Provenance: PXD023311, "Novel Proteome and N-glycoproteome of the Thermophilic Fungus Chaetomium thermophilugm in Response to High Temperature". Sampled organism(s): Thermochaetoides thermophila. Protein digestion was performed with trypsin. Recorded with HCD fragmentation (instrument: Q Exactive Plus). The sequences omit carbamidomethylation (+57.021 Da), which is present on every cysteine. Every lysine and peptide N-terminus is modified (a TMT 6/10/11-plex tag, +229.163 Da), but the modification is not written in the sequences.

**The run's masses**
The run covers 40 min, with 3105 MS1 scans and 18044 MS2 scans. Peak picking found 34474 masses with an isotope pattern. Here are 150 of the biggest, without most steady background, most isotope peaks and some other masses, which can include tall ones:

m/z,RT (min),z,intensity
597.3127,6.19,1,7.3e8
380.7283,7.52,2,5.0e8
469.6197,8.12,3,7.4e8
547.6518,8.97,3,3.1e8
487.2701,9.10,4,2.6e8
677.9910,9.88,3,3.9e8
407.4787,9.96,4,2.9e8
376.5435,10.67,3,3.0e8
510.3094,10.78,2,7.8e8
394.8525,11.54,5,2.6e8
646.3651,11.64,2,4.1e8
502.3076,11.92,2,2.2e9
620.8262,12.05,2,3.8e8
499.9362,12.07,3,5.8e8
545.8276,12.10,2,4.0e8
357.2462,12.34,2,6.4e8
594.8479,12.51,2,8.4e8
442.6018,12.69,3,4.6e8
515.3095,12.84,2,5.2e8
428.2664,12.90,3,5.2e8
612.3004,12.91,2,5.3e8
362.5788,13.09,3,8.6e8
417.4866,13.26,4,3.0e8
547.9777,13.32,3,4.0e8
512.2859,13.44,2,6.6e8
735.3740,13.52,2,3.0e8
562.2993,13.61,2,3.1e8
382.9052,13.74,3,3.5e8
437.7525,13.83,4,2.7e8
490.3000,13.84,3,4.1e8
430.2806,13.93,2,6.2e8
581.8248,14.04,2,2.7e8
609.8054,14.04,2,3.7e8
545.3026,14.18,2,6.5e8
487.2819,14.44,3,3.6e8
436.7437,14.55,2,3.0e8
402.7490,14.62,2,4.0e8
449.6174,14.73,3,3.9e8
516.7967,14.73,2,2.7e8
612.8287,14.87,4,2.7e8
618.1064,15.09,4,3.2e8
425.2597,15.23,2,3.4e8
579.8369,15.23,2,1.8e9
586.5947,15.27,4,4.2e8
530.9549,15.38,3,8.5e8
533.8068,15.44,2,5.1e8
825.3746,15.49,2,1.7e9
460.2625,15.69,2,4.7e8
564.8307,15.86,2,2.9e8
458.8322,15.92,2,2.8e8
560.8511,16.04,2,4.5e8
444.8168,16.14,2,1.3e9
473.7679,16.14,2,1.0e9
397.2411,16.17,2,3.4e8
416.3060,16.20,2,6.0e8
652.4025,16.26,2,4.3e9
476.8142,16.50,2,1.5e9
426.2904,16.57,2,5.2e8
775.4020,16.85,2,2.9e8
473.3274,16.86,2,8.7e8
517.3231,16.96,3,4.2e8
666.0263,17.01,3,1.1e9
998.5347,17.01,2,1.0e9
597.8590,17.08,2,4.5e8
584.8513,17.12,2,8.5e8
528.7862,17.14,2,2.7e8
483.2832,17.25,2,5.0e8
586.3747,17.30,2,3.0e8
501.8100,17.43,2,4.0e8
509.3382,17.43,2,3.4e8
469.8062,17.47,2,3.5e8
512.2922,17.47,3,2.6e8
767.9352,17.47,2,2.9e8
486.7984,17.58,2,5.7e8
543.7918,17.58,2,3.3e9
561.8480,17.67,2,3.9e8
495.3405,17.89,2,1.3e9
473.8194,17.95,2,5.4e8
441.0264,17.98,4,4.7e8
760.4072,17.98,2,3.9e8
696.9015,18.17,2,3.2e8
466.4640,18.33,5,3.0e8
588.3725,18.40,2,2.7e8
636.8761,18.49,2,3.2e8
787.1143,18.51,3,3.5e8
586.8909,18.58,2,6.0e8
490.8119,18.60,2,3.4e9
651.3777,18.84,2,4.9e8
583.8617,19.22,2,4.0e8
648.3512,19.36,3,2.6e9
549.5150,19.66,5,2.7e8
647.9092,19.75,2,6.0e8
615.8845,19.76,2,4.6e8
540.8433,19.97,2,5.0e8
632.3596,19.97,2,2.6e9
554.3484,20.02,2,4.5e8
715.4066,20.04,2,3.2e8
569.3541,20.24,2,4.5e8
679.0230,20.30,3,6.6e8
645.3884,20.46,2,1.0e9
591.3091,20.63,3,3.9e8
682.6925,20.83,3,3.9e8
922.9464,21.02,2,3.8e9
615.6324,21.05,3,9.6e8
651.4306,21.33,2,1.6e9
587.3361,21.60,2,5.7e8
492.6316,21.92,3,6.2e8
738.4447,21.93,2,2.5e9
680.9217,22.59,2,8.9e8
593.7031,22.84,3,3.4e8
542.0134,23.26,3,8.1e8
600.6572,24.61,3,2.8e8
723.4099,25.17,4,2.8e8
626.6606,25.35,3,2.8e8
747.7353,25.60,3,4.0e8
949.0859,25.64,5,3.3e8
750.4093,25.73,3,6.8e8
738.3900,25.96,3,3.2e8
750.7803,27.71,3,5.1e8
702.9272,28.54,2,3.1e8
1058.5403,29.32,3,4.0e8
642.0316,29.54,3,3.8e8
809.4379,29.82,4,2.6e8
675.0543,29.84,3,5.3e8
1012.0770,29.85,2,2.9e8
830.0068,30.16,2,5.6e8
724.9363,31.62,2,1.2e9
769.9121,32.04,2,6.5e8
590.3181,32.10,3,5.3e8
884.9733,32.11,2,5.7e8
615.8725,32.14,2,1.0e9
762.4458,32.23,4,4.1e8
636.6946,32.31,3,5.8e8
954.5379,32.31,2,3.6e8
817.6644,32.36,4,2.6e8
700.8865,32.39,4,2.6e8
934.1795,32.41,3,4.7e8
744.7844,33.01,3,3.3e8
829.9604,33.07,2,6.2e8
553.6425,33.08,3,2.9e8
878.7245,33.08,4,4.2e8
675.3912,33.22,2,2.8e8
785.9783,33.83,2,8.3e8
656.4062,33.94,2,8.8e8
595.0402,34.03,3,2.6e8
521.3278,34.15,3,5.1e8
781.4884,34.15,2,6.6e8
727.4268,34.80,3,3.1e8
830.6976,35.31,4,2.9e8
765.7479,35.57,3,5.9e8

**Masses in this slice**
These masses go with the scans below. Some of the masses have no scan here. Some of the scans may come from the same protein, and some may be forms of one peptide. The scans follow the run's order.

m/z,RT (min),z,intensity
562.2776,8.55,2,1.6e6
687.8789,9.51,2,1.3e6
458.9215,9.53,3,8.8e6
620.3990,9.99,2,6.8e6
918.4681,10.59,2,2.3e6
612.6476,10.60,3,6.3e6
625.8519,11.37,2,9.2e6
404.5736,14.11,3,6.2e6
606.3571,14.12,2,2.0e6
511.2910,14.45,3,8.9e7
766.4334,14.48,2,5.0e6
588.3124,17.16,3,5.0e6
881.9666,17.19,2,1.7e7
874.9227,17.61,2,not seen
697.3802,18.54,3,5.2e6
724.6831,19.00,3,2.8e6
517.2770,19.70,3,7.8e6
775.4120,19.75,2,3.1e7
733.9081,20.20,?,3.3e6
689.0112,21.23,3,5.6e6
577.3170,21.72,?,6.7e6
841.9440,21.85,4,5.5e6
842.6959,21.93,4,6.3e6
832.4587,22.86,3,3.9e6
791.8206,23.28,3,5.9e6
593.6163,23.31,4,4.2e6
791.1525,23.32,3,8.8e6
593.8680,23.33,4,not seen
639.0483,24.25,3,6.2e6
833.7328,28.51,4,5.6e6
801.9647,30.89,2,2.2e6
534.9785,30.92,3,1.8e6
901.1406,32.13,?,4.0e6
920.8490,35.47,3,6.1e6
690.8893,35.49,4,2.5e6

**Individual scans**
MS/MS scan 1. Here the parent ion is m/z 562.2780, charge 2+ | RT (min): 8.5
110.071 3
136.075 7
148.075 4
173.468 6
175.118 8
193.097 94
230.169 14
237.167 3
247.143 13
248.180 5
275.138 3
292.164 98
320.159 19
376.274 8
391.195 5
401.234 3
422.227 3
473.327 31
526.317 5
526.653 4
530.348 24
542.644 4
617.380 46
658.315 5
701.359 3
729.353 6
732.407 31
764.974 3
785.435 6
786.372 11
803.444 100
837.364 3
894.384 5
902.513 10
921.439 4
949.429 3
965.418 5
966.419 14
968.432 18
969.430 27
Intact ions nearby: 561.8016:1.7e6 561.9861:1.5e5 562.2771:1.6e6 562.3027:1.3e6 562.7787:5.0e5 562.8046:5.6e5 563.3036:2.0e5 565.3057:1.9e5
Rank 1: GGGPCAGYR
Chance of being right: 90%
Not ruled out: none
Peak annotations:
- imm. Y, 136.075
- y1+, 175.118
- whole tag, 230.169
- b3+, 401.234
- b5+, 658.315
- a6+, 701.359
- b6+, 729.353
- b7+, 786.372
- y8+, 837.364
- a8+, 921.439
- b8+, 949.429

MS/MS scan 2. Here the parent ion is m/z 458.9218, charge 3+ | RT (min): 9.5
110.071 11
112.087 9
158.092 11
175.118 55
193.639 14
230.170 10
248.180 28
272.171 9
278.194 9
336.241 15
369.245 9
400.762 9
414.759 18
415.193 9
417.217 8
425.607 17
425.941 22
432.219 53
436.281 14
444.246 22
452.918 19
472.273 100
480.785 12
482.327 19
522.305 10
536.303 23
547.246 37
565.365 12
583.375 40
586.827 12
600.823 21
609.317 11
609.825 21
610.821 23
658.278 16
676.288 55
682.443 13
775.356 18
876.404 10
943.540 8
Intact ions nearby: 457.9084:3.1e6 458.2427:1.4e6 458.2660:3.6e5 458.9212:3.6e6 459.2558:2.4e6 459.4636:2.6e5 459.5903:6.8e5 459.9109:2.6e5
Rank 1: RLTVEDQER
Chance of being right: 99%
Not ruled out: none
Peak annotations:
- imm. R-NH3, 112.087
- y1-NH3+, 158.092
- y1+, 175.118
- b1++, 193.639
- whole tag, 230.170
- b5++, 414.759
- y3-NH3+, 415.193
- y3+, 432.219
- precursor-H2O+++, 452.918
- b6++, 472.273
- b2-NH3+, 482.327
- b7++, 536.303
- y4+, 547.246
- b3-NH3+, 583.375
- b8++, 600.823
- y5-H2O+, 658.278
- y5+, 676.288
- b4-NH3+, 682.443
- y6+, 775.356
- y7+, 876.404
- b6+, 943.540

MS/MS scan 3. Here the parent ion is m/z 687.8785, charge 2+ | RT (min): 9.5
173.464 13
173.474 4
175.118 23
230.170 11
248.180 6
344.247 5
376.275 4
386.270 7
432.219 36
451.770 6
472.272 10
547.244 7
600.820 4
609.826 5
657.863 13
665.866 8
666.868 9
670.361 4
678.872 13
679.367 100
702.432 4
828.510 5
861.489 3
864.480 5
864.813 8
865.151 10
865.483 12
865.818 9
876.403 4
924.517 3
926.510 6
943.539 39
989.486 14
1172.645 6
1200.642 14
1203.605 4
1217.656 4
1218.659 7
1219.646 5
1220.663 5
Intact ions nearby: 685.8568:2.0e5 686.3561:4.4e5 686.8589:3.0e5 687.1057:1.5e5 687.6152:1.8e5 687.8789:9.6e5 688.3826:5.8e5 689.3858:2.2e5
Same neutral mass as scan 2, at another charge and at about the same time. Recurring here: scan 2's b6+, b6++, b8++, y1+, y3+, y4+ and y7+.
Rank 1: RLTVEDQER
Chance of being right: 98%
Not ruled out: none
Peak annotations:
- y1+, 175.118
- whole tag, 230.170
- b1+, 386.270
- y3+, 432.219
- b6++, 472.272
- y4+, 547.244
- b8++, 600.820
- precursor-H2O++, 678.872
- precursor-NH3++, 679.367
- b5+, 828.510
- y7+, 876.403
- b6-NH3+, 926.510
- b6+, 943.539
- y8+, 989.486
- a8+, 1172.645
- b8+, 1200.642

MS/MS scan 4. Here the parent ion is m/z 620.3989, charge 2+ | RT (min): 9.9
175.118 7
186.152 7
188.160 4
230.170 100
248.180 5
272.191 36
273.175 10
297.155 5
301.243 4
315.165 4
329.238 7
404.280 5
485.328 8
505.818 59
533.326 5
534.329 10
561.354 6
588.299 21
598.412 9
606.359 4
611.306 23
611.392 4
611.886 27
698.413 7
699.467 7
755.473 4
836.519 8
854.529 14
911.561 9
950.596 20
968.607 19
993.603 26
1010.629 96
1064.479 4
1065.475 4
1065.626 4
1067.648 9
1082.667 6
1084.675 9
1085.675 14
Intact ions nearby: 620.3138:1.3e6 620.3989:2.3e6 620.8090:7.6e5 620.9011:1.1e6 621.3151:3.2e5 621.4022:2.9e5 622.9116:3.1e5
Rank 1: unknown

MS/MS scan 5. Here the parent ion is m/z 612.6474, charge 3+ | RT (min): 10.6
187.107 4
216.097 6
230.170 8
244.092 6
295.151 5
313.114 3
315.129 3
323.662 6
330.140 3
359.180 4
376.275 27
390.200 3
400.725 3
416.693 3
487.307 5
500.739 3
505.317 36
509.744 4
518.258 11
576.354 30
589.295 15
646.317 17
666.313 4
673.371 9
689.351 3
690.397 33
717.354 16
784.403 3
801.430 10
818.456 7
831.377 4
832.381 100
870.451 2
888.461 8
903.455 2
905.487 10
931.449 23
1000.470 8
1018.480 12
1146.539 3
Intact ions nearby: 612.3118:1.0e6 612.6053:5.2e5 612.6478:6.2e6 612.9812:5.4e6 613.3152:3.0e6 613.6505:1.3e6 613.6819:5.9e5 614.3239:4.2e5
Rank 1: CQAGADVSQNAEK
Chance of being right: 99%
Not ruled out: none
Peak annotations:
- internal VS, 187.107
- internal SQ, 216.097
- whole tag, 230.170
- internal GAD, 244.092
- internal NAE, 315.129
- internal SQN, 330.140
- y1+, 376.275
- b1+, 390.200
- y5-H2O++, 400.725
- y2-H2O+, 487.307
- y2+, 505.317
- b2+, 518.258
- y3+, 576.354
- b3+, 589.295
- b4+, 646.317
- y4-NH3+, 673.371
- y4+, 690.397
- b5+, 717.354
- y5-NH3+, 801.430
- y5+, 818.456
- b6+, 832.381
- y6-NH3+, 888.461
- a7+, 903.455
- y6+, 905.487
- b7+, 931.449
- b8-H2O+, 1000.470
- b8+, 1018.480
- b9+, 1146.539

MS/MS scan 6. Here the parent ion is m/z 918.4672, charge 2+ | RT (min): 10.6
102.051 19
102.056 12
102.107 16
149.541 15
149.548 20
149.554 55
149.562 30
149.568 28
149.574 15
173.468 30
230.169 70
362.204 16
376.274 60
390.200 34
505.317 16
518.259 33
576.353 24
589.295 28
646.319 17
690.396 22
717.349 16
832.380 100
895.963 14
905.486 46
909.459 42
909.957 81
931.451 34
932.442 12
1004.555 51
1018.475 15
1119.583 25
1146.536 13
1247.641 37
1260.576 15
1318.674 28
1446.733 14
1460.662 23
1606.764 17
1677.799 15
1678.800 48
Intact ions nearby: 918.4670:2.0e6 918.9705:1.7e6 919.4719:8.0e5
Same neutral mass as scan 5, at another charge and at about the same time. The peaks in common include that scan's b7+, b8+, b9+, y1+, y2+, y3+, y4+ and y6+.
Rank 1: CQAGADVSQNAEK
Chance of being right: 99%
Not ruled out: none
Peak annotations:
- imm. E, 102.056
- whole tag, 230.169
- a1+, 362.204
- y1+, 376.274
- b1+, 390.200
- y2+, 505.317
- b2+, 518.259
- y3+, 576.353
- b3+, 589.295
- b4+, 646.319
- y4+, 690.396
- b5+, 717.349
- b6+, 832.380
- y6+, 905.486
- precursor-H2O++, 909.459
- precursor-NH3++, 909.957
- b7+, 931.451
- y7+, 1004.555
- b8+, 1018.475
- y8+, 1119.583
- b9+, 1146.536
- y10+, 1247.641
- b10+, 1260.576
- y11+, 1318.674
- y12+, 1446.733
- b12+, 1460.662

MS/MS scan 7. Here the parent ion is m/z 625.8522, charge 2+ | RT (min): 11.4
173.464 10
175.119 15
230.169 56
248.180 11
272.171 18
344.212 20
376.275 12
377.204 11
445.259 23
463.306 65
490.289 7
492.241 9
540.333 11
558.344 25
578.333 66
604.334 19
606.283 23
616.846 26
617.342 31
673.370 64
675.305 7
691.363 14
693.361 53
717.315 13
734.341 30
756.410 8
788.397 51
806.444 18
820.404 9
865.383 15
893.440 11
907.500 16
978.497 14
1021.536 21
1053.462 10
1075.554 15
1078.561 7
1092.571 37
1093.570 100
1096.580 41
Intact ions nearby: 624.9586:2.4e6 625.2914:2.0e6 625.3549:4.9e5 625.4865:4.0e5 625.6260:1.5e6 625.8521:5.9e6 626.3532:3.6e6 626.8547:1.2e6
Rank 1: NSEDLSK
Chance of being right: 45%
Not ruled out: another sequence or form 55%
Peak annotations:
- whole tag, 230.169
- b1+, 344.212
- y1+, 376.275
- y2+, 463.306
- precursor-H2O++, 616.846
- precursor-NH3++, 617.342
- b5+, 788.397
- y6+, 907.500

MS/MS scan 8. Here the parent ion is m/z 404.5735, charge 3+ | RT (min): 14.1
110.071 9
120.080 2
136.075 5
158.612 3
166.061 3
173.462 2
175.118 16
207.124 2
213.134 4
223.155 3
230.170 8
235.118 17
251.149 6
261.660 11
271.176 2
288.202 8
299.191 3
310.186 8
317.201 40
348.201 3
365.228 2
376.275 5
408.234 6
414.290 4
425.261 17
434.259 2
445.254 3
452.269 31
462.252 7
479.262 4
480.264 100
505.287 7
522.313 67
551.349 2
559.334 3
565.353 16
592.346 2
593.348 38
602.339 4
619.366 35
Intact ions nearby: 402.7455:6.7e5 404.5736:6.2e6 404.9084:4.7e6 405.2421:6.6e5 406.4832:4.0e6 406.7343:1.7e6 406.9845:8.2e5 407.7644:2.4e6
Rank 1: SYIPPHLR
Chance of being right: 99%
Not ruled out: none
Peak annotations:
- imm. H, 110.071
- imm. Y, 136.075
- y1+, 175.118
- internal PH-CO, 207.124
- y3++, 213.134
- internal HL-CO, 223.155
- whole tag, 230.170
- internal PH, 235.118
- internal HL, 251.149
- y4++, 261.660
- y2-NH3+, 271.176
- y2+, 288.202
- y5++, 310.186
- b1+, 317.201
- internal PHL, 348.201
- y3-NH3+, 408.234
- y3+, 425.261
- internal IPPH, 445.254
- a2+, 452.269
- b2-H2O+, 462.252
- b2+, 480.264
- y4-NH3+, 505.287
- y4+, 522.313
- a3+, 565.353
- b3+, 593.348
- y5-NH3+, 602.339
- y5+, 619.366

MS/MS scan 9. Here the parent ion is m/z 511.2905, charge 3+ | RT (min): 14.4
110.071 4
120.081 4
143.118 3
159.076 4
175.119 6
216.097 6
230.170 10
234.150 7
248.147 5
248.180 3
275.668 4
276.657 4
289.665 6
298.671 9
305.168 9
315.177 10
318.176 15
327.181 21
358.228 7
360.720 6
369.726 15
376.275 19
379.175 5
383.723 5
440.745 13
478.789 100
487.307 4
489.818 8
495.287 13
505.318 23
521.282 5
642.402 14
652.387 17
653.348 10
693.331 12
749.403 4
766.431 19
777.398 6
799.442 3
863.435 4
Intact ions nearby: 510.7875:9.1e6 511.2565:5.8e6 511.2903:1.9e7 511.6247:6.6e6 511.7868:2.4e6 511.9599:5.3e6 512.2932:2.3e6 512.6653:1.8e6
Rank 1: QHTGINFEK
Chance of being right: 99%
Not ruled out: none
Peak annotations:
- imm. H, 110.071
- imm. F, 120.081
- internal TG, 159.076
- whole tag, 230.170
- b2++, 248.147
- b3-H2O++, 289.665
- b3++, 298.671
- b4-H2O++, 318.176
- b4++, 327.181
- b1+, 358.228
- y1+, 376.275
- b5++, 383.723
- b6++, 440.745
- y2-H2O+, 487.307
- b2+, 495.287
- y2+, 505.318
- y3+, 652.387
- precursor++, 766.431

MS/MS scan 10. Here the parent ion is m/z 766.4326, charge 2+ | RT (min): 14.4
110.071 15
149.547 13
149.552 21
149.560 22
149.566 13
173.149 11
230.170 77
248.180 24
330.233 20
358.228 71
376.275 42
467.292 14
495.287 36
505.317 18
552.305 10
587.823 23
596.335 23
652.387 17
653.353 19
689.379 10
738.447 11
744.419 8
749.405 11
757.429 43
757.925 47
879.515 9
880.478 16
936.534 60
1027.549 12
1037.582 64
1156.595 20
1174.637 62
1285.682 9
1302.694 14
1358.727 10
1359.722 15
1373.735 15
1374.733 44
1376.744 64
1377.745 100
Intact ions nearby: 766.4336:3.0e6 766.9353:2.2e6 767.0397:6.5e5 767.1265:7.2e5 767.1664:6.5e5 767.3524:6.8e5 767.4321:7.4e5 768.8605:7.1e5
The same neutral mass as scan 9, in a different charge state and at about the same time. Shared peaks include that scan's b1+, b2+, y1+, y2+ and y3+.
Rank 1: QHTGINFEK
Chance of being right: 99%
Not ruled out: none
Peak annotations:
- imm. H, 110.071
- whole tag, 230.170
- a1+, 330.233
- b1+, 358.228
- y1+, 376.275
- a2+, 467.292
- b2+, 495.287
- y2+, 505.317
- y8++, 587.823
- b3+, 596.335
- y3+, 652.387
- b4+, 653.353
- precursor-H2O++, 757.429
- precursor-NH3++, 757.925
- y5+, 879.515
- b6+, 880.478
- y6+, 936.534
- b7+, 1027.549
- y7+, 1037.582
- b8+, 1156.595
- y8+, 1174.637

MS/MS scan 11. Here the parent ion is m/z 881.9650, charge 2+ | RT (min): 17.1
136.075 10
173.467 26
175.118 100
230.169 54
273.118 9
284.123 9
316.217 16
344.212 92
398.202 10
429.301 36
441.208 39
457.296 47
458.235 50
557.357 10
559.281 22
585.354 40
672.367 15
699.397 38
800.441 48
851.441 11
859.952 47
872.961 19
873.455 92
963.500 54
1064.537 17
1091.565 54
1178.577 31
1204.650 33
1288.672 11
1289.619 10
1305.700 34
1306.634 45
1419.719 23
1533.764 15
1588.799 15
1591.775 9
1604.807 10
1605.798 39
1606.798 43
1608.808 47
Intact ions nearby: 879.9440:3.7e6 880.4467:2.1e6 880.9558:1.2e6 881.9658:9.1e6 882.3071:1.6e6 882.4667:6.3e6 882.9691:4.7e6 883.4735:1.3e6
Rank 1: NIQNTYQLTPADR
Chance of being right: 99%
Not ruled out: none
Peak annotations:
- imm. Y, 136.075
- y1+, 175.118
- whole tag, 230.169
- y2-NH3+, 273.118
- internal PAD, 284.123
- a1+, 316.217
- b1+, 344.212
- a2+, 429.301
- y4-NH3+, 441.208
- b2+, 457.296
- y4+, 458.235
- a3+, 557.357
- y5+, 559.281
- b3+, 585.354
- y6+, 672.367
- b4+, 699.397
- b5+, 800.441
- precursor-H2O++, 872.961
- precursor-NH3++, 873.455
- b6+, 963.500
- y9+, 1064.537
- b7+, 1091.565
- y10+, 1178.577
- b8+, 1204.650
- b9-NH3+, 1288.672
- y11-NH3+, 1289.619
- b9+, 1305.700
- y11+, 1306.634
- y12+, 1419.719
- b12+, 1588.799

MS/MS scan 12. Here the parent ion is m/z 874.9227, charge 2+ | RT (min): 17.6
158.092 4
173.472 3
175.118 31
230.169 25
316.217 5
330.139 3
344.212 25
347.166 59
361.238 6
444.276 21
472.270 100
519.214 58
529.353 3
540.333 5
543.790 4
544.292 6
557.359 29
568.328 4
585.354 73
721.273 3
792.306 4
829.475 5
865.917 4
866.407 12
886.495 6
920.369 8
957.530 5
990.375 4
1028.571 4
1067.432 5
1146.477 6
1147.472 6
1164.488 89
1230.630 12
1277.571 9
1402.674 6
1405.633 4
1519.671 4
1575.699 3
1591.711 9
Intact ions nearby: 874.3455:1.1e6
Rank 1: NQIPFGAASDGDGDR
Chance of being right: 99%
Not ruled out: none
Peak annotations:
- y1-NH3+, 158.092
- y1+, 175.118
- whole tag, 230.169
- a1+, 316.217
- y3-NH3+, 330.139
- b1+, 344.212
- y3+, 347.166
- a2+, 444.276
- b2+, 472.270
- y5+, 519.214
- a3+, 557.359
- b3-NH3+, 568.328
- b3+, 585.354
- y7+, 721.273
- y8+, 792.306
- b5+, 829.475
- precursor-H2O++, 865.917
- precursor-NH3++, 866.407
- b6+, 886.495
- y10+, 920.369
- b7+, 957.530
- b8+, 1028.571
- y11+, 1067.432
- y12-H2O+, 1146.477
- y12-H2O+ isotope, 1147.472
- y12+, 1164.488
- b10+, 1230.630
- y13+, 1277.571
- b12+, 1402.674
- y14+, 1405.633

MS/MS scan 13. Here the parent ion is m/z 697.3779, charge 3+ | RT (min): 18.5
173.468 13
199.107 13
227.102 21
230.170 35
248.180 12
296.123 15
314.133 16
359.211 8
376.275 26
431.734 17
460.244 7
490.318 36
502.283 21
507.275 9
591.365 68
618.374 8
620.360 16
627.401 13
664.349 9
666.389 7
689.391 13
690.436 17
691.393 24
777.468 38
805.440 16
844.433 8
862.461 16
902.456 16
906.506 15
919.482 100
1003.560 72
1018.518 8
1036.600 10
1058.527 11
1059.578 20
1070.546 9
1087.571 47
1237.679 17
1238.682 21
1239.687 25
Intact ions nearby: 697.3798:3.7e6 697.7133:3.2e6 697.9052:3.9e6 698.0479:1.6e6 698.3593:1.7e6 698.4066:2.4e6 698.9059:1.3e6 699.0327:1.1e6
Rank 1: YNLANGGPAPESVTNK
Chance of being right: 99%
Not ruled out: none
Peak annotations:
- internal PE-CO, 199.107
- internal PE, 227.102
- whole tag, 230.170
- internal PES-H2O, 296.123
- internal PES, 314.133
- y1+, 376.275
- y2+, 490.318
- y7++, 502.283
- b2+, 507.275
- y3+, 591.365
- b3+, 620.360
- y4+, 690.436
- b4+, 691.393
- y5+, 777.468
- b5+, 805.440
- b6+, 862.461
- b7-NH3+, 902.456
- y6+, 906.506
- b7+, 919.482
- y7+, 1003.560
- a9+, 1059.578
- b9-NH3+, 1070.546
- b9+, 1087.571

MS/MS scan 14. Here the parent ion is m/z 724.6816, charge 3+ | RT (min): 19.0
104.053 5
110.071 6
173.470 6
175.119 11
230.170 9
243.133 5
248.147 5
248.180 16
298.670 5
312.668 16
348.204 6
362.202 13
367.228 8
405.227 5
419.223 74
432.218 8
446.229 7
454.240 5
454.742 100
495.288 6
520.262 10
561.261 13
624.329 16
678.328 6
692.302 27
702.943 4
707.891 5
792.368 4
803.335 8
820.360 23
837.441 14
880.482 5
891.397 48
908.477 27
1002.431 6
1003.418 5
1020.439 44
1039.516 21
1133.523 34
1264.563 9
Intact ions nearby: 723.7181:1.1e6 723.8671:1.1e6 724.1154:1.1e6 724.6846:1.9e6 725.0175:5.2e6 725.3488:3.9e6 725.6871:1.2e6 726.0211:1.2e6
Rank 1: HQEVNAMLEAQMEQER
Chance of being right: 99%
Not ruled out: none
Peak annotations:
- imm. M, 104.053
- imm. H, 110.071
- y1+, 175.119
- whole tag, 230.170
- internal LE, 243.133
- b2++, 248.147
- b3++, 312.668
- b4++, 362.202
- b1+, 367.228
- b5++, 419.223
- y3+, 432.218
- b6-NH3++, 446.229
- b6++, 454.742
- b2+, 495.288
- b7++, 520.262
- y4+, 561.261
- b3+, 624.329
- y5+, 692.302
- y6-NH3+, 803.335
- y6+, 820.360
- b5+, 837.441
- a6+, 880.482
- y7+, 891.397
- b6+, 908.477
- y8-H2O+, 1002.431
- y8-NH3+, 1003.418
- y8+, 1020.439
- b7+, 1039.516
- y9+, 1133.523
- y10+, 1264.563

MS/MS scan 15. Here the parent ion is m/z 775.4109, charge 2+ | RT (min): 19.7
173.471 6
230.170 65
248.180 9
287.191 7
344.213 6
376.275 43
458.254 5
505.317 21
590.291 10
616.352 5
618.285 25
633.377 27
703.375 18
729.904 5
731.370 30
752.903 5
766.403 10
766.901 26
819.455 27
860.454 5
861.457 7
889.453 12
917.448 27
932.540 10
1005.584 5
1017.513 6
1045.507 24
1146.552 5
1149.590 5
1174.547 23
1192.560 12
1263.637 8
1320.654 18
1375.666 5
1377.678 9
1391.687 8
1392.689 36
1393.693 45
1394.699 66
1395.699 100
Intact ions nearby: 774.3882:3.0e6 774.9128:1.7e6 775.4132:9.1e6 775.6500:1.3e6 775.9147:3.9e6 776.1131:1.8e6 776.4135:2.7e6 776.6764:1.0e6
Rank 1: GGGGCLWQEK
Chance of being right: 99%
Not ruled out: none
Peak annotations:
- whole tag, 230.170
- b1+, 287.191
- b2+, 344.213
- y1+, 376.275
- b4+, 458.254
- y2+, 505.317
- a5+, 590.291
- y3-NH3+, 616.352
- b5+, 618.285
- y3+, 633.377
- a6+, 703.375
- b6+, 731.370
- precursor-H2O++, 766.403
- precursor-NH3++, 766.901
- y4+, 819.455
- a7+, 889.453
- b7+, 917.448
- y5+, 932.540
- a8+, 1017.513
- b8+, 1045.507
- a9+, 1146.552
- y7+, 1149.590
- b9+, 1174.547
- y9+, 1263.637

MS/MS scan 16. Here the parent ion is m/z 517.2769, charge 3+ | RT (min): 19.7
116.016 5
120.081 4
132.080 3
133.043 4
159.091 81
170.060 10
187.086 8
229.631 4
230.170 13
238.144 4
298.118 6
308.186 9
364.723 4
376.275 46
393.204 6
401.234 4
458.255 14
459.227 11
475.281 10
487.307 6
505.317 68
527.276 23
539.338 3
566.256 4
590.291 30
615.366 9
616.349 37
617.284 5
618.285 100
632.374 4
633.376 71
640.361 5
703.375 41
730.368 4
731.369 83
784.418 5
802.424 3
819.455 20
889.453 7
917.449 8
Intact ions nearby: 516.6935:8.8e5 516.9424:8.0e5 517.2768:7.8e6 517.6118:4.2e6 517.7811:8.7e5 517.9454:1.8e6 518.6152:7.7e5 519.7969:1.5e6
Same neutral mass as scan 15, at another charge and at about the same time. Shared peaks include that scan's b4+, b5+, b6+, b7+, y1+, y2+, y3+ and y4+.
Rank 1: GGGGCLWQEK
Chance of being right: 99%
Not ruled out: none
Peak annotations:
- imm. C(cam), 133.043
- imm. W, 159.091
- whole tag, 230.170
- y3-H2O++, 308.186
- y1+, 376.275
- b3+, 401.234
- b4+, 458.255
- y2-H2O+, 487.307
- y2+, 505.317
- a5+, 590.291
- y3-H2O+, 615.366
- y3-NH3+, 616.349
- b5+, 618.285
- y3+, 633.376
- a6+, 703.375
- b6+, 731.369
- y4-NH3+, 802.424
- y4+, 819.455
- a7+, 889.453
- b7+, 917.449

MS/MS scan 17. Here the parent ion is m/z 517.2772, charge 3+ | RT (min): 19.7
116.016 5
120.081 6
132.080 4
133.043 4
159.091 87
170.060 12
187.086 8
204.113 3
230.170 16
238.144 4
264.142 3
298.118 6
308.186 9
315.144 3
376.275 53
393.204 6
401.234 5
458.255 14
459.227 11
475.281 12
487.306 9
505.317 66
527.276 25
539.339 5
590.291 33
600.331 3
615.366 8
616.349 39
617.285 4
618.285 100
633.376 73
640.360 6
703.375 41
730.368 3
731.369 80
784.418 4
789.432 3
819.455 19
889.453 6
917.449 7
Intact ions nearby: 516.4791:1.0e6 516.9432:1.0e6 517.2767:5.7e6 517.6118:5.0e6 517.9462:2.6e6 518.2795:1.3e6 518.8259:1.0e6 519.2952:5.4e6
The same precursor as scan 16 and at about the same time. The peaks in common include scan 16's b4+, b5+, b6+, b7+, y1+, y2+, y3+ and y4+.
Rank 1: GGGGCLWQEK
Chance of being right: 99%
Not ruled out: none
Peak annotations:
- imm. C(cam), 133.043
- imm. W, 159.091
- whole tag, 230.170
- y3-H2O++, 308.186
- internal WQ, 315.144
- y1+, 376.275
- b3+, 401.234
- b4+, 458.255
- y2-H2O+, 487.306
- y2+, 505.317
- a5+, 590.291
- y3-H2O+, 615.366
- y3-NH3+, 616.349
- b5+, 618.285
- y3+, 633.376
- a6+, 703.375
- b6+, 731.369
- y4+, 819.455
- a7+, 889.453
- b7+, 917.449

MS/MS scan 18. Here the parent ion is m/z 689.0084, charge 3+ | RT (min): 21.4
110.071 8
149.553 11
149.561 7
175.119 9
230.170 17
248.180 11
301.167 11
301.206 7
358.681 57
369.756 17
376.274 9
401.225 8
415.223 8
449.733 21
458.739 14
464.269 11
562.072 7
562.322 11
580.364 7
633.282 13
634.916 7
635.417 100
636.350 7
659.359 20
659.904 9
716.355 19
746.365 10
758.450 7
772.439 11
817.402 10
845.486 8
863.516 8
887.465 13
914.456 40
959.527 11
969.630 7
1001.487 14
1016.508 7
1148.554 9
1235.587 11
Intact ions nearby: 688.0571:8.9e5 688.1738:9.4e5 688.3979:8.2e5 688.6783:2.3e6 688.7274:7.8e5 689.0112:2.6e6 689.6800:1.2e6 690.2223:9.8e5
Rank 1: AYHDISFSPAIAEEER isolated at M+1
Chance of being right: 90%
Not ruled out: none
Peak annotations:
- imm. H, 110.071
- y1+, 175.119
- whole tag, 230.170
- b3++, 301.167
- b1+, 301.206
- b4++, 358.681
- b5++, 415.223
- b6-H2O++, 449.733
- b6++, 458.739
- b2+, 464.269
- y5+, 633.282
- b4+, 716.355
- y6+, 746.365
- y7+, 817.402
- y8+, 914.456
- y9+, 1001.487
- y10+, 1148.554
- y11+, 1235.587

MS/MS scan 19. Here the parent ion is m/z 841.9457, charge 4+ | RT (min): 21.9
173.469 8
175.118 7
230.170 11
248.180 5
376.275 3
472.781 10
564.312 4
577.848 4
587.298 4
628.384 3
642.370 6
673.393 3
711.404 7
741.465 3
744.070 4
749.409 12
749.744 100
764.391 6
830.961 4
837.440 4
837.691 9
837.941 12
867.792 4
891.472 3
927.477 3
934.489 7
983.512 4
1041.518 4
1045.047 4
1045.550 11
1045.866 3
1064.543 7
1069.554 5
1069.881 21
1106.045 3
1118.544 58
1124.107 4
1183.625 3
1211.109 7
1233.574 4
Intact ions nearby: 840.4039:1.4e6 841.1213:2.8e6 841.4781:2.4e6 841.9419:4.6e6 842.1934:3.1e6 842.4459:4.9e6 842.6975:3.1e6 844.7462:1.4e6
Rank 1: NNEKPIETQFKDDPQEAEFLER
Chance of being right: 99%
Not ruled out: none
Peak annotations:
- y1+, 175.118
- whole tag, 230.170
- b4++, 472.781
- y4+, 564.312
- b6++, 577.848
- b3+, 587.298
- b7++, 642.370
- b12+++, 711.404
- b13+++, 749.744
- y6+, 764.391
- precursor-H2O++++, 837.440
- precursor-NH3++++, 837.691
- precursor-NH3++++ isotope, 837.941
- b16+++, 867.792
- b17+++, 891.472
- b18+++, 934.489
- b19+++, 983.512
- y15++, 1041.518
- y16++, 1106.045
- y9+, 1118.544
- b13++, 1124.107
- y18++, 1211.109
- y10+, 1233.574

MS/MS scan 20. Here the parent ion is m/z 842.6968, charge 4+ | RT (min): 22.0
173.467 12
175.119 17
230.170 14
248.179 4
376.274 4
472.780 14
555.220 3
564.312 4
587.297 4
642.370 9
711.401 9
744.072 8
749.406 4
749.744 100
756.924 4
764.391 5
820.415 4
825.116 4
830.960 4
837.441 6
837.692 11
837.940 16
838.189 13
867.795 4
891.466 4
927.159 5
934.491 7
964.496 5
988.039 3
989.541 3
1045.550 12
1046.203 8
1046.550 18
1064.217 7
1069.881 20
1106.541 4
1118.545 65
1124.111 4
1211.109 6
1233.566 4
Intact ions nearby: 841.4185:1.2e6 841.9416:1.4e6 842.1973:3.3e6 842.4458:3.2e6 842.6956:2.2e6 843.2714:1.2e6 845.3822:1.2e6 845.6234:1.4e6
Rank 1: NNEKPIETQFKDDPQEAEFLER isolated at M+3
Chance of being right: 90%
Not ruled out: none
Peak annotations:
- y1+, 175.119
- whole tag, 230.170
- b4++, 472.780
- y4+, 564.312
- b3+, 587.297
- b7++, 642.370
- b12+++, 711.401
- b13+++, 749.744
- b9++, 756.924
- y6+, 764.391
- precursor-H2O++++, 837.441
- precursor-NH3++++, 837.692
- precursor-NH3++++ isotope, 837.940
- precursor-NH3++++ 2nd isotope, 838.189
- b16+++, 867.795
- b17+++, 891.466
- b18+++, 934.491
- b21+++, 1064.217
- y9+, 1118.545
- b13++, 1124.111
- y18++, 1211.109
- y10+, 1233.566

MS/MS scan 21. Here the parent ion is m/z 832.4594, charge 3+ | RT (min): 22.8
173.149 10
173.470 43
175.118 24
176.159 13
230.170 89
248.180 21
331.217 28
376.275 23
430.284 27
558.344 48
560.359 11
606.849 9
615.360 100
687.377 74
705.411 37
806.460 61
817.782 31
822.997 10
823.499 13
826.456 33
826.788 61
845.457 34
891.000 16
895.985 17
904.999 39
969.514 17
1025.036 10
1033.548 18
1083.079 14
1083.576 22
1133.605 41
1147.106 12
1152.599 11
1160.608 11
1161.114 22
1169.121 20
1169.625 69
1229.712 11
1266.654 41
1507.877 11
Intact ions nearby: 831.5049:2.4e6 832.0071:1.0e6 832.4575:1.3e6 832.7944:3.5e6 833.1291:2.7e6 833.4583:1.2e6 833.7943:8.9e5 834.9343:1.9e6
Rank 1: unidentified

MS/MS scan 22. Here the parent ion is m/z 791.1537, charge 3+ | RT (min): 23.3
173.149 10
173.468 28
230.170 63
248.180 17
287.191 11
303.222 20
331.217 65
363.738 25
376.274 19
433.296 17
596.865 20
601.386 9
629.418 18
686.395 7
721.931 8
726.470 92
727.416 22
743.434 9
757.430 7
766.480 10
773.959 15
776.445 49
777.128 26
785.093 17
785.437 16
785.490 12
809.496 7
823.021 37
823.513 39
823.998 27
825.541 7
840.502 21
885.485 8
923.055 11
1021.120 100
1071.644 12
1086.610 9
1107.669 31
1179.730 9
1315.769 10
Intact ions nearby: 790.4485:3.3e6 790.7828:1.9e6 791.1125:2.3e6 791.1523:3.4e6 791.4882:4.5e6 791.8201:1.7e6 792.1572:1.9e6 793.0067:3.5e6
Rank 1: TPVAELPVRPASVVPPVGK
Chance of being right: 99%
Not ruled out: none
Peak annotations:
- whole tag, 230.170
- a1+, 303.222
- b1+, 331.217
- y5++, 363.738
- y1+, 376.274
- y2+, 433.296
- b9++, 596.865
- y4+, 629.418
- y5+, 726.470
- b5+, 727.416
- y13++, 766.480
- b13++, 773.959
- y14++, 823.021
- y6+, 825.541
- b6+, 840.502
- y16++, 923.055
- y18++, 1021.120
- y10+, 1179.730

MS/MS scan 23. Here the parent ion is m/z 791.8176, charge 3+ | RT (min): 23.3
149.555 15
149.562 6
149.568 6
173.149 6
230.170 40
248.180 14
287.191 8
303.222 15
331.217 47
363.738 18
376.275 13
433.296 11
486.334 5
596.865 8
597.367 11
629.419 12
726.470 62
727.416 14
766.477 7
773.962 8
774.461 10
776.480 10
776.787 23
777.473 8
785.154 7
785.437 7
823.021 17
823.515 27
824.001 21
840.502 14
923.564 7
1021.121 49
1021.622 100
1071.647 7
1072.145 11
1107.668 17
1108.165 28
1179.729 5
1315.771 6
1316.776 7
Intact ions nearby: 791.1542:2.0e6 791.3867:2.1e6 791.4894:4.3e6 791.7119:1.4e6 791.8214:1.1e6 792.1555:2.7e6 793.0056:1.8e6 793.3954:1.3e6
Rank 1: TPVAELPVRPASVVPPVGK isolated at M+2
Chance of being right: 99%
Not ruled out: none
Peak annotations:
- whole tag, 230.170
- a1+, 303.222
- b1+, 331.217
- y5++, 363.738
- y1+, 376.275
- y2+, 433.296
- b9++, 596.865
- b9++ isotope, 597.367
- y4+, 629.419
- y5+, 726.470
- b5+, 727.416
- y13++, 766.477
- b13++, 773.962
- b13++ isotope, 774.461
- precursor-H2O+++, 785.154
- y14++, 823.021
- b6+, 840.502
- y18++, 1021.121
- y18++ isotope, 1021.622
- y10+, 1179.729

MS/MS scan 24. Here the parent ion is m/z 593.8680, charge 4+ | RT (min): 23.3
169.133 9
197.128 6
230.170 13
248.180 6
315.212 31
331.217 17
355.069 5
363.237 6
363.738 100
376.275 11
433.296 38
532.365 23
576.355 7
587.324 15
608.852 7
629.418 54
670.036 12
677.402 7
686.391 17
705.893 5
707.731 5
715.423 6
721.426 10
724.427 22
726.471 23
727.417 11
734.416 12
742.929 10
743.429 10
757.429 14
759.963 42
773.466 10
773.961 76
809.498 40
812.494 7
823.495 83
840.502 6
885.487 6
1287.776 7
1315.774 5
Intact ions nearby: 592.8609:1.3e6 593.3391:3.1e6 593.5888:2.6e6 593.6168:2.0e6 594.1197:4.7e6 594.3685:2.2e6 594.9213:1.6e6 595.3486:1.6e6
Rank 1: TPVAELPVRPASVVPPVGK isolated at M+1
Chance of being right: 99%
Not ruled out: none
Peak annotations:
- internal PV-CO, 169.133
- internal PV, 197.128
- whole tag, 230.170
- y4++, 315.212
- b1+, 331.217
- y5++, 363.738
- y1+, 376.275
- y2+, 433.296
- y3+, 532.365
- y4+, 629.418
- b12-H2O++, 715.423
- b12++, 724.427
- y5+, 726.471
- b5+, 727.417
- b13++, 773.961
- b14++, 823.495
- b6+, 840.502

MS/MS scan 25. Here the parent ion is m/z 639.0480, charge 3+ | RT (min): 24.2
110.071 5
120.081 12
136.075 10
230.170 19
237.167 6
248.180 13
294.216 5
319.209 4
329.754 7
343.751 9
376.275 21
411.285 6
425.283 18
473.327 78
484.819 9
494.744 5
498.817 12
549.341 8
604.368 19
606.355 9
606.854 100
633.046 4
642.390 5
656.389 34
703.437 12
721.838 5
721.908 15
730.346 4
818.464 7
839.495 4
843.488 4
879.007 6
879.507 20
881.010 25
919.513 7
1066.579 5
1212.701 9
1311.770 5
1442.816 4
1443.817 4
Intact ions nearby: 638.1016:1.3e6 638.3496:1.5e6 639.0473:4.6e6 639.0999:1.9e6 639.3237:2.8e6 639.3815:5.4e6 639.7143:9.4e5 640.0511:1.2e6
Rank 1: KVYFTDVMPK
Chance of being right: 99%
Not ruled out: none
Peak annotations:
- imm. F, 120.081
- imm. Y, 136.075
- whole tag, 230.170
- y2++, 237.167
- b1++, 294.216
- b2++, 343.751
- y1+, 376.275
- b3++, 425.283
- y2+, 473.327
- b4++, 498.817
- b5++, 549.341
- y3+, 604.368
- b6++, 606.854
- precursor-H2O+++, 633.046
- b7++, 656.389
- y4+, 703.437
- b8++, 721.908
- y5+, 818.464
- y6+, 919.513
- y7+, 1066.579
- b6+, 1212.701
- b7+, 1311.770
- b8+, 1442.816
- b8+ isotope, 1443.817

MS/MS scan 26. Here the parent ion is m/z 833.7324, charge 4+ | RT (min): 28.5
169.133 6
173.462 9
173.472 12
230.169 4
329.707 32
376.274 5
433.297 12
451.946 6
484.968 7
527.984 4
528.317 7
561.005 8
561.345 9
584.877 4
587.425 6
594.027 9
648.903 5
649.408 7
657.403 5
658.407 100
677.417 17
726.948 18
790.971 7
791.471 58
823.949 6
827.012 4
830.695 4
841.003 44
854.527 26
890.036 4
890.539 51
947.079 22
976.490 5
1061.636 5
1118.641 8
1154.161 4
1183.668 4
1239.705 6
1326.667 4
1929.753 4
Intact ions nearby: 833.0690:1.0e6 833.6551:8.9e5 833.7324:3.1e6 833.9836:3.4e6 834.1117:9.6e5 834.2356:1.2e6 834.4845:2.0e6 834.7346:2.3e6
Rank 1: KPGTVGLGQGVEVVILDDAGNPVPQGK
Chance of being right: 99%
Not ruled out: none
Peak annotations:
- whole tag, 230.169
- y4++, 329.707
- y1+, 376.274
- y2+, 433.297
- b8++, 584.877
- b1+, 587.425
- b9++, 648.903
- b9++ isotope, 649.408
- y4+, 658.407
- b10++, 677.417
- b11++, 726.948
- b12++, 791.471
- b13++, 841.003
- y6+, 854.527
- b14++, 890.539
- b15++, 947.079
- b18++, 1118.641
- b19++, 1154.161
- b21++, 1239.705
- y11+, 1326.667

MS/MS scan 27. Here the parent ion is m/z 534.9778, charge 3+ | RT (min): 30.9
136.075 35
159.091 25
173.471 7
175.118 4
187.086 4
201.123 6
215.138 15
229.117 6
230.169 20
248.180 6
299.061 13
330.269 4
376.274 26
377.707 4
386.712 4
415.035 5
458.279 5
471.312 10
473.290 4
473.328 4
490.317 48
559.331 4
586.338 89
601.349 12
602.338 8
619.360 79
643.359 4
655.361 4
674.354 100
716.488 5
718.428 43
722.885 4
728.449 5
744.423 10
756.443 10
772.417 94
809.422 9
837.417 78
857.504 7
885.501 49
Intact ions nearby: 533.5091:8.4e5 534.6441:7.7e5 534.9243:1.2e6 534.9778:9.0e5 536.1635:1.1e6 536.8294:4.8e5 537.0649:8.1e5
Rank 1: AGIDWLVENK
Chance of being right: 99%
Not ruled out: none
Peak annotations:
- imm. W, 159.091
- internal ID-CO, 201.123
- internal ID, 229.117
- whole tag, 230.169
- y1+, 376.274
- b3+, 471.312
- y2-NH3+, 473.290
- y2+, 490.317
- b4+, 586.338
- y3-H2O+, 601.349
- y3-NH3+, 602.338
- y3+, 619.360
- y4+, 718.428
- a5+, 744.423
- b5+, 772.417
- a6+, 857.504
- b6+, 885.501

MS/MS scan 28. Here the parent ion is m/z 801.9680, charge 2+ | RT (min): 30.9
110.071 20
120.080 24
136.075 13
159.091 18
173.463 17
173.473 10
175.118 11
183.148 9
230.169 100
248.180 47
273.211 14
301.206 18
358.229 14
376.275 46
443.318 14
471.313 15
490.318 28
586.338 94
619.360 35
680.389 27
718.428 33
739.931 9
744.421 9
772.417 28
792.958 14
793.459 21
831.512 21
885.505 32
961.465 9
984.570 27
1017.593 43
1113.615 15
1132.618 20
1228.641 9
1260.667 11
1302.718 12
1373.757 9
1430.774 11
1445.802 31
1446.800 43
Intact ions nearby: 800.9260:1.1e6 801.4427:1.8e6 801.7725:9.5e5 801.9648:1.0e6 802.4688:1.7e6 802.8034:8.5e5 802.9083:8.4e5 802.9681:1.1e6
The same neutral mass as scan 27, in a different charge state and at about the same time. The peaks in common include that scan's b3+, b4+, b5+, b6+, y1+, y2+, y3+ and y4+.
Rank 1: AGIDWLVENK
Chance of being right: 99%
Not ruled out: none
Peak annotations:
- imm. W, 159.091
- whole tag, 230.169
- a1+, 273.211
- b1+, 301.206
- b2+, 358.229
- y1+, 376.275
- a3+, 443.318
- b3+, 471.313
- y2+, 490.318
- b4+, 586.338
- y3+, 619.360
- y4+, 718.428
- a5+, 744.421
- b5+, 772.417
- precursor-H2O++, 792.958
- precursor-NH3++, 793.459
- y5+, 831.512
- b6+, 885.505
- b7+, 984.570
- y6+, 1017.593
- b8+, 1113.615
- y7+, 1132.618
- y9+, 1302.718

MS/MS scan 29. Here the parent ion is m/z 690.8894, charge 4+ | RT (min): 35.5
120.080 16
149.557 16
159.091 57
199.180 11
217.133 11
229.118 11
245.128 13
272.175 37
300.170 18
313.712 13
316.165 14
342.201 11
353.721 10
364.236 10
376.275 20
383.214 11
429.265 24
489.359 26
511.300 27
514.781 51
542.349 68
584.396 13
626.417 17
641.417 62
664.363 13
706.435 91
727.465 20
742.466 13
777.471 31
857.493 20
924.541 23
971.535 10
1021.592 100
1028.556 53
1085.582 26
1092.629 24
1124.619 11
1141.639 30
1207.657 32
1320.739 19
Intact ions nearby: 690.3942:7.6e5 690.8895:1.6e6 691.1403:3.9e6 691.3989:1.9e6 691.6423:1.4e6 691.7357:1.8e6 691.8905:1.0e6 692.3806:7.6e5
Rank 1: AGALVTDNGLWIIDAPFAPLLHAR
Chance of being right: 99%
Not ruled out: none
Peak annotations:
- imm. F, 120.080
- imm. W, 159.091
- internal PF-CO, 217.133
- internal ID, 229.118
- internal PF, 245.128
- internal LW-CO, 272.175
- internal LW, 300.170
- internal APF, 316.165
- internal IID, 342.201
- y6++, 353.721
- internal LLH, 364.236
- y3+, 383.214
- b3+, 429.265
- y9++, 511.300
- b4+, 542.349
- b5+, 641.417
- y6+, 706.435
- b6+, 742.466
- y7+, 777.471
- b7+, 857.493
- y8+, 924.541
- b8+, 971.535
- y9+, 1021.592
- b9+, 1028.556
- y10+, 1092.629
- b10-NH3+, 1124.619
- b10+, 1141.639
- y11+, 1207.657
- y12+, 1320.739

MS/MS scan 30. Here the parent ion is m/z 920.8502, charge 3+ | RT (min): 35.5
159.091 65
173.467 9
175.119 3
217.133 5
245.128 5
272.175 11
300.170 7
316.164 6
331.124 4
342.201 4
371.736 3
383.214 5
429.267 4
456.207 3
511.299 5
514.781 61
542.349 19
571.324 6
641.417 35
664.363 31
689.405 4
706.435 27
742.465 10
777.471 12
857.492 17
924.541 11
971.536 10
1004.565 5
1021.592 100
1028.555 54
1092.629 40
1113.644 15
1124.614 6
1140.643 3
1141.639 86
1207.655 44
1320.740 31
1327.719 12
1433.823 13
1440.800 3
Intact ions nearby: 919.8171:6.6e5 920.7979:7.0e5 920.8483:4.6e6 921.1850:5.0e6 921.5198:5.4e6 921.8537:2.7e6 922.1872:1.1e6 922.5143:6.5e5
The same neutral mass as scan 29, at another charge and at about the same time. Recurring here: scan 29's y6+, y7+, y8+, y9+, y9++, y10+, y11+ and y12+.
Rank 1: AGALVTDNGLWIIDAPFAPLLHAR
Chance of being right: 99%
Not ruled out: none
Peak annotations:
- imm. W, 159.091
- y1+, 175.119
- internal PF-CO, 217.133
- internal PF, 245.128
- internal LW-CO, 272.175
- internal LW, 300.170
- internal APF, 316.164
- internal TDN, 331.124
- internal IID, 342.201
- y3+, 383.214
- b3+, 429.267
- y9++, 511.299
- b4+, 542.349
- b5+, 641.417
- y6-NH3+, 689.405
- y6+, 706.435
- b6+, 742.465
- y7+, 777.471
- b7+, 857.492
- y8+, 924.541
- b8+, 971.536
- y9-NH3+, 1004.565
- y9+, 1021.592
- b9+, 1028.555
- y10+, 1092.629
- a10+, 1113.644
- b10-NH3+, 1124.614
- b10+, 1141.639
- y11+, 1207.655
- y12+, 1320.740
- b11+, 1327.719
- y13+, 1433.823
- b12+, 1440.800

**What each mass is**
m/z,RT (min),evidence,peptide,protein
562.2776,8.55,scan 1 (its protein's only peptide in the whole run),GGGPCAGYR,chitinase (G0S2X6) (rests on one peptide)
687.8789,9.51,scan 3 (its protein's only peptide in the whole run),RLTVEDQER,serine C-palmitoyltransferase (G0S2L1) (rests on one peptide)
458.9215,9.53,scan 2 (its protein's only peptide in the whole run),RLTVEDQER,serine C-palmitoyltransferase (G0S2L1) (rests on one peptide)
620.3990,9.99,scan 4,unassigned,-
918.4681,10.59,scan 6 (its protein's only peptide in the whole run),CQAGADVSQNAEK,COP9 signalosome complex subunit 4 (G0RZP3) (rests on one peptide)
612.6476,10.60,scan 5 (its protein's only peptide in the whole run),CQAGADVSQNAEK,COP9 signalosome complex subunit 4 (G0RZP3) (rests on one peptide)
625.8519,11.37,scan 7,NSEDLSK (only a guess),-
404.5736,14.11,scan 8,SYIPPHLR,ATP-dependent RNA helicase DED1 (G0SG53)
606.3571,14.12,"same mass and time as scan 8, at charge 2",SYIPPHLR,ATP-dependent RNA helicase DED1 (G0SG53)
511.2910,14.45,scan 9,QHTGINFEK,ATP-dependent RNA helicase DED1 (G0SG53)
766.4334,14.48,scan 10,QHTGINFEK,ATP-dependent RNA helicase DED1 (G0SG53)
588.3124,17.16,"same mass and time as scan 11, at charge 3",NIQNTYQLTPADR,Coenzyme A synthetase-like protein (G0SEG5)
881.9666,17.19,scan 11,NIQNTYQLTPADR,Coenzyme A synthetase-like protein (G0SEG5)
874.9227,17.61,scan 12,NQIPFGAASDGDGDR,Phosphoglucomutase (G0S0K2)
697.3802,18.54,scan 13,YNLANGGPAPESVTNK,Phosphoglucomutase (G0S0K2)
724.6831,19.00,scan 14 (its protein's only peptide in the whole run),HQEVNAMLEAQMEQER,Uncharacterized protein (G0S1M8) (rests on one peptide)
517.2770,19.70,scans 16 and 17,GGGGCLWQEK,Ribose-5-phosphate isomerase (G0S4N8)
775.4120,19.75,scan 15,GGGGCLWQEK,Ribose-5-phosphate isomerase (G0S4N8)
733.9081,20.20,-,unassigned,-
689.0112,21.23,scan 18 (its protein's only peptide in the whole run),AYHDISFSPAIAEEER isolated at M+1,COP9 signalosome complex subunit 4 (G0RZP3) (rests on one peptide)
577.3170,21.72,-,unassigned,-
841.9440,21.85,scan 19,NNEKPIETQFKDDPQEAEFLER,Plasma membrane channel protein (G0S5G1)
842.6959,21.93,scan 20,NNEKPIETQFKDDPQEAEFLER isolated at M+3,Plasma membrane channel protein (G0S5G1)
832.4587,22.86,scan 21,unassigned,-
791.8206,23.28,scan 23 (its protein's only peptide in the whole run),TPVAELPVRPASVVPPVGK isolated at M+2,Mob1 family protein (G0S5I0) (rests on one peptide)
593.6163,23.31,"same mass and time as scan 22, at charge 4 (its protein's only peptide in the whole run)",TPVAELPVRPASVVPPVGK,Mob1 family protein (G0S5I0) (rests on one peptide)
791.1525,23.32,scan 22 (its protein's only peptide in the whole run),TPVAELPVRPASVVPPVGK,Mob1 family protein (G0S5I0) (rests on one peptide)
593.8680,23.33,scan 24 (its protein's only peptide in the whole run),TPVAELPVRPASVVPPVGK isolated at M+1,Mob1 family protein (G0S5I0) (rests on one peptide)
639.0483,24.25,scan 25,KVYFTDVMPK,Coenzyme A synthetase-like protein (G0SEG5)
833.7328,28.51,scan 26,KPGTVGLGQGVEVVILDDAGNPVPQGK,Coenzyme A synthetase-like protein (G0SEG5)
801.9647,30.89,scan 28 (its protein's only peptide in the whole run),AGIDWLVENK,Mannosyl-oligosaccharide glucosidase (G0SFD1) (rests on one peptide)
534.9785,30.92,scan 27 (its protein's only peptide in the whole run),AGIDWLVENK,Mannosyl-oligosaccharide glucosidase (G0SFD1) (rests on one peptide)
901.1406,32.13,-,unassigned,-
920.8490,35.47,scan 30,AGALVTDNGLWIIDAPFAPLLHAR,Ribose-5-phosphate isomerase (G0S4N8)
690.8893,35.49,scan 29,AGALVTDNGLWIIDAPFAPLLHAR,Ribose-5-phosphate isomerase (G0S4N8)

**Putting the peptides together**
- Scans 5, 6 and 18: 2 peptides of COP9 signalosome complex subunit 4 (CTHT_0003680, G0RZP3, Chaetomium thermophilum). These scans cover residues 13-25 and 211-226 of its 423 residues.
- Scans 8, 9 and 10: 2 peptides of ATP-dependent RNA helicase DED1 (CTHT_0065070, G0SG53, Chaetomium thermophilum). These scans cover residues 30-37 and 153-161 of its 658 residues.
- Scans 11, 25 and 26: 3 peptides of Coenzyme A synthetase-like protein (CTHT_0063670, G0SEG5, Chaetomium thermophilum). These scans cover residues 193-205, 327-353 and 481-490 of its 514 residues.
- Scans 12 and 13: 2 peptides of Phosphoglucomutase (CTHT_0010310, G0S0K2, Chaetomium thermophilum). These scans cover residues 128-143 and 270-284 of its 554 residues.
- Scans 15, 16, 17, 29 and 30: 2 peptides of Ribose-5-phosphate isomerase (CTHT_0031680, G0S4N8, Chaetomium thermophilum). These scans cover residues 119-128 and 192-215 of its 283 residues.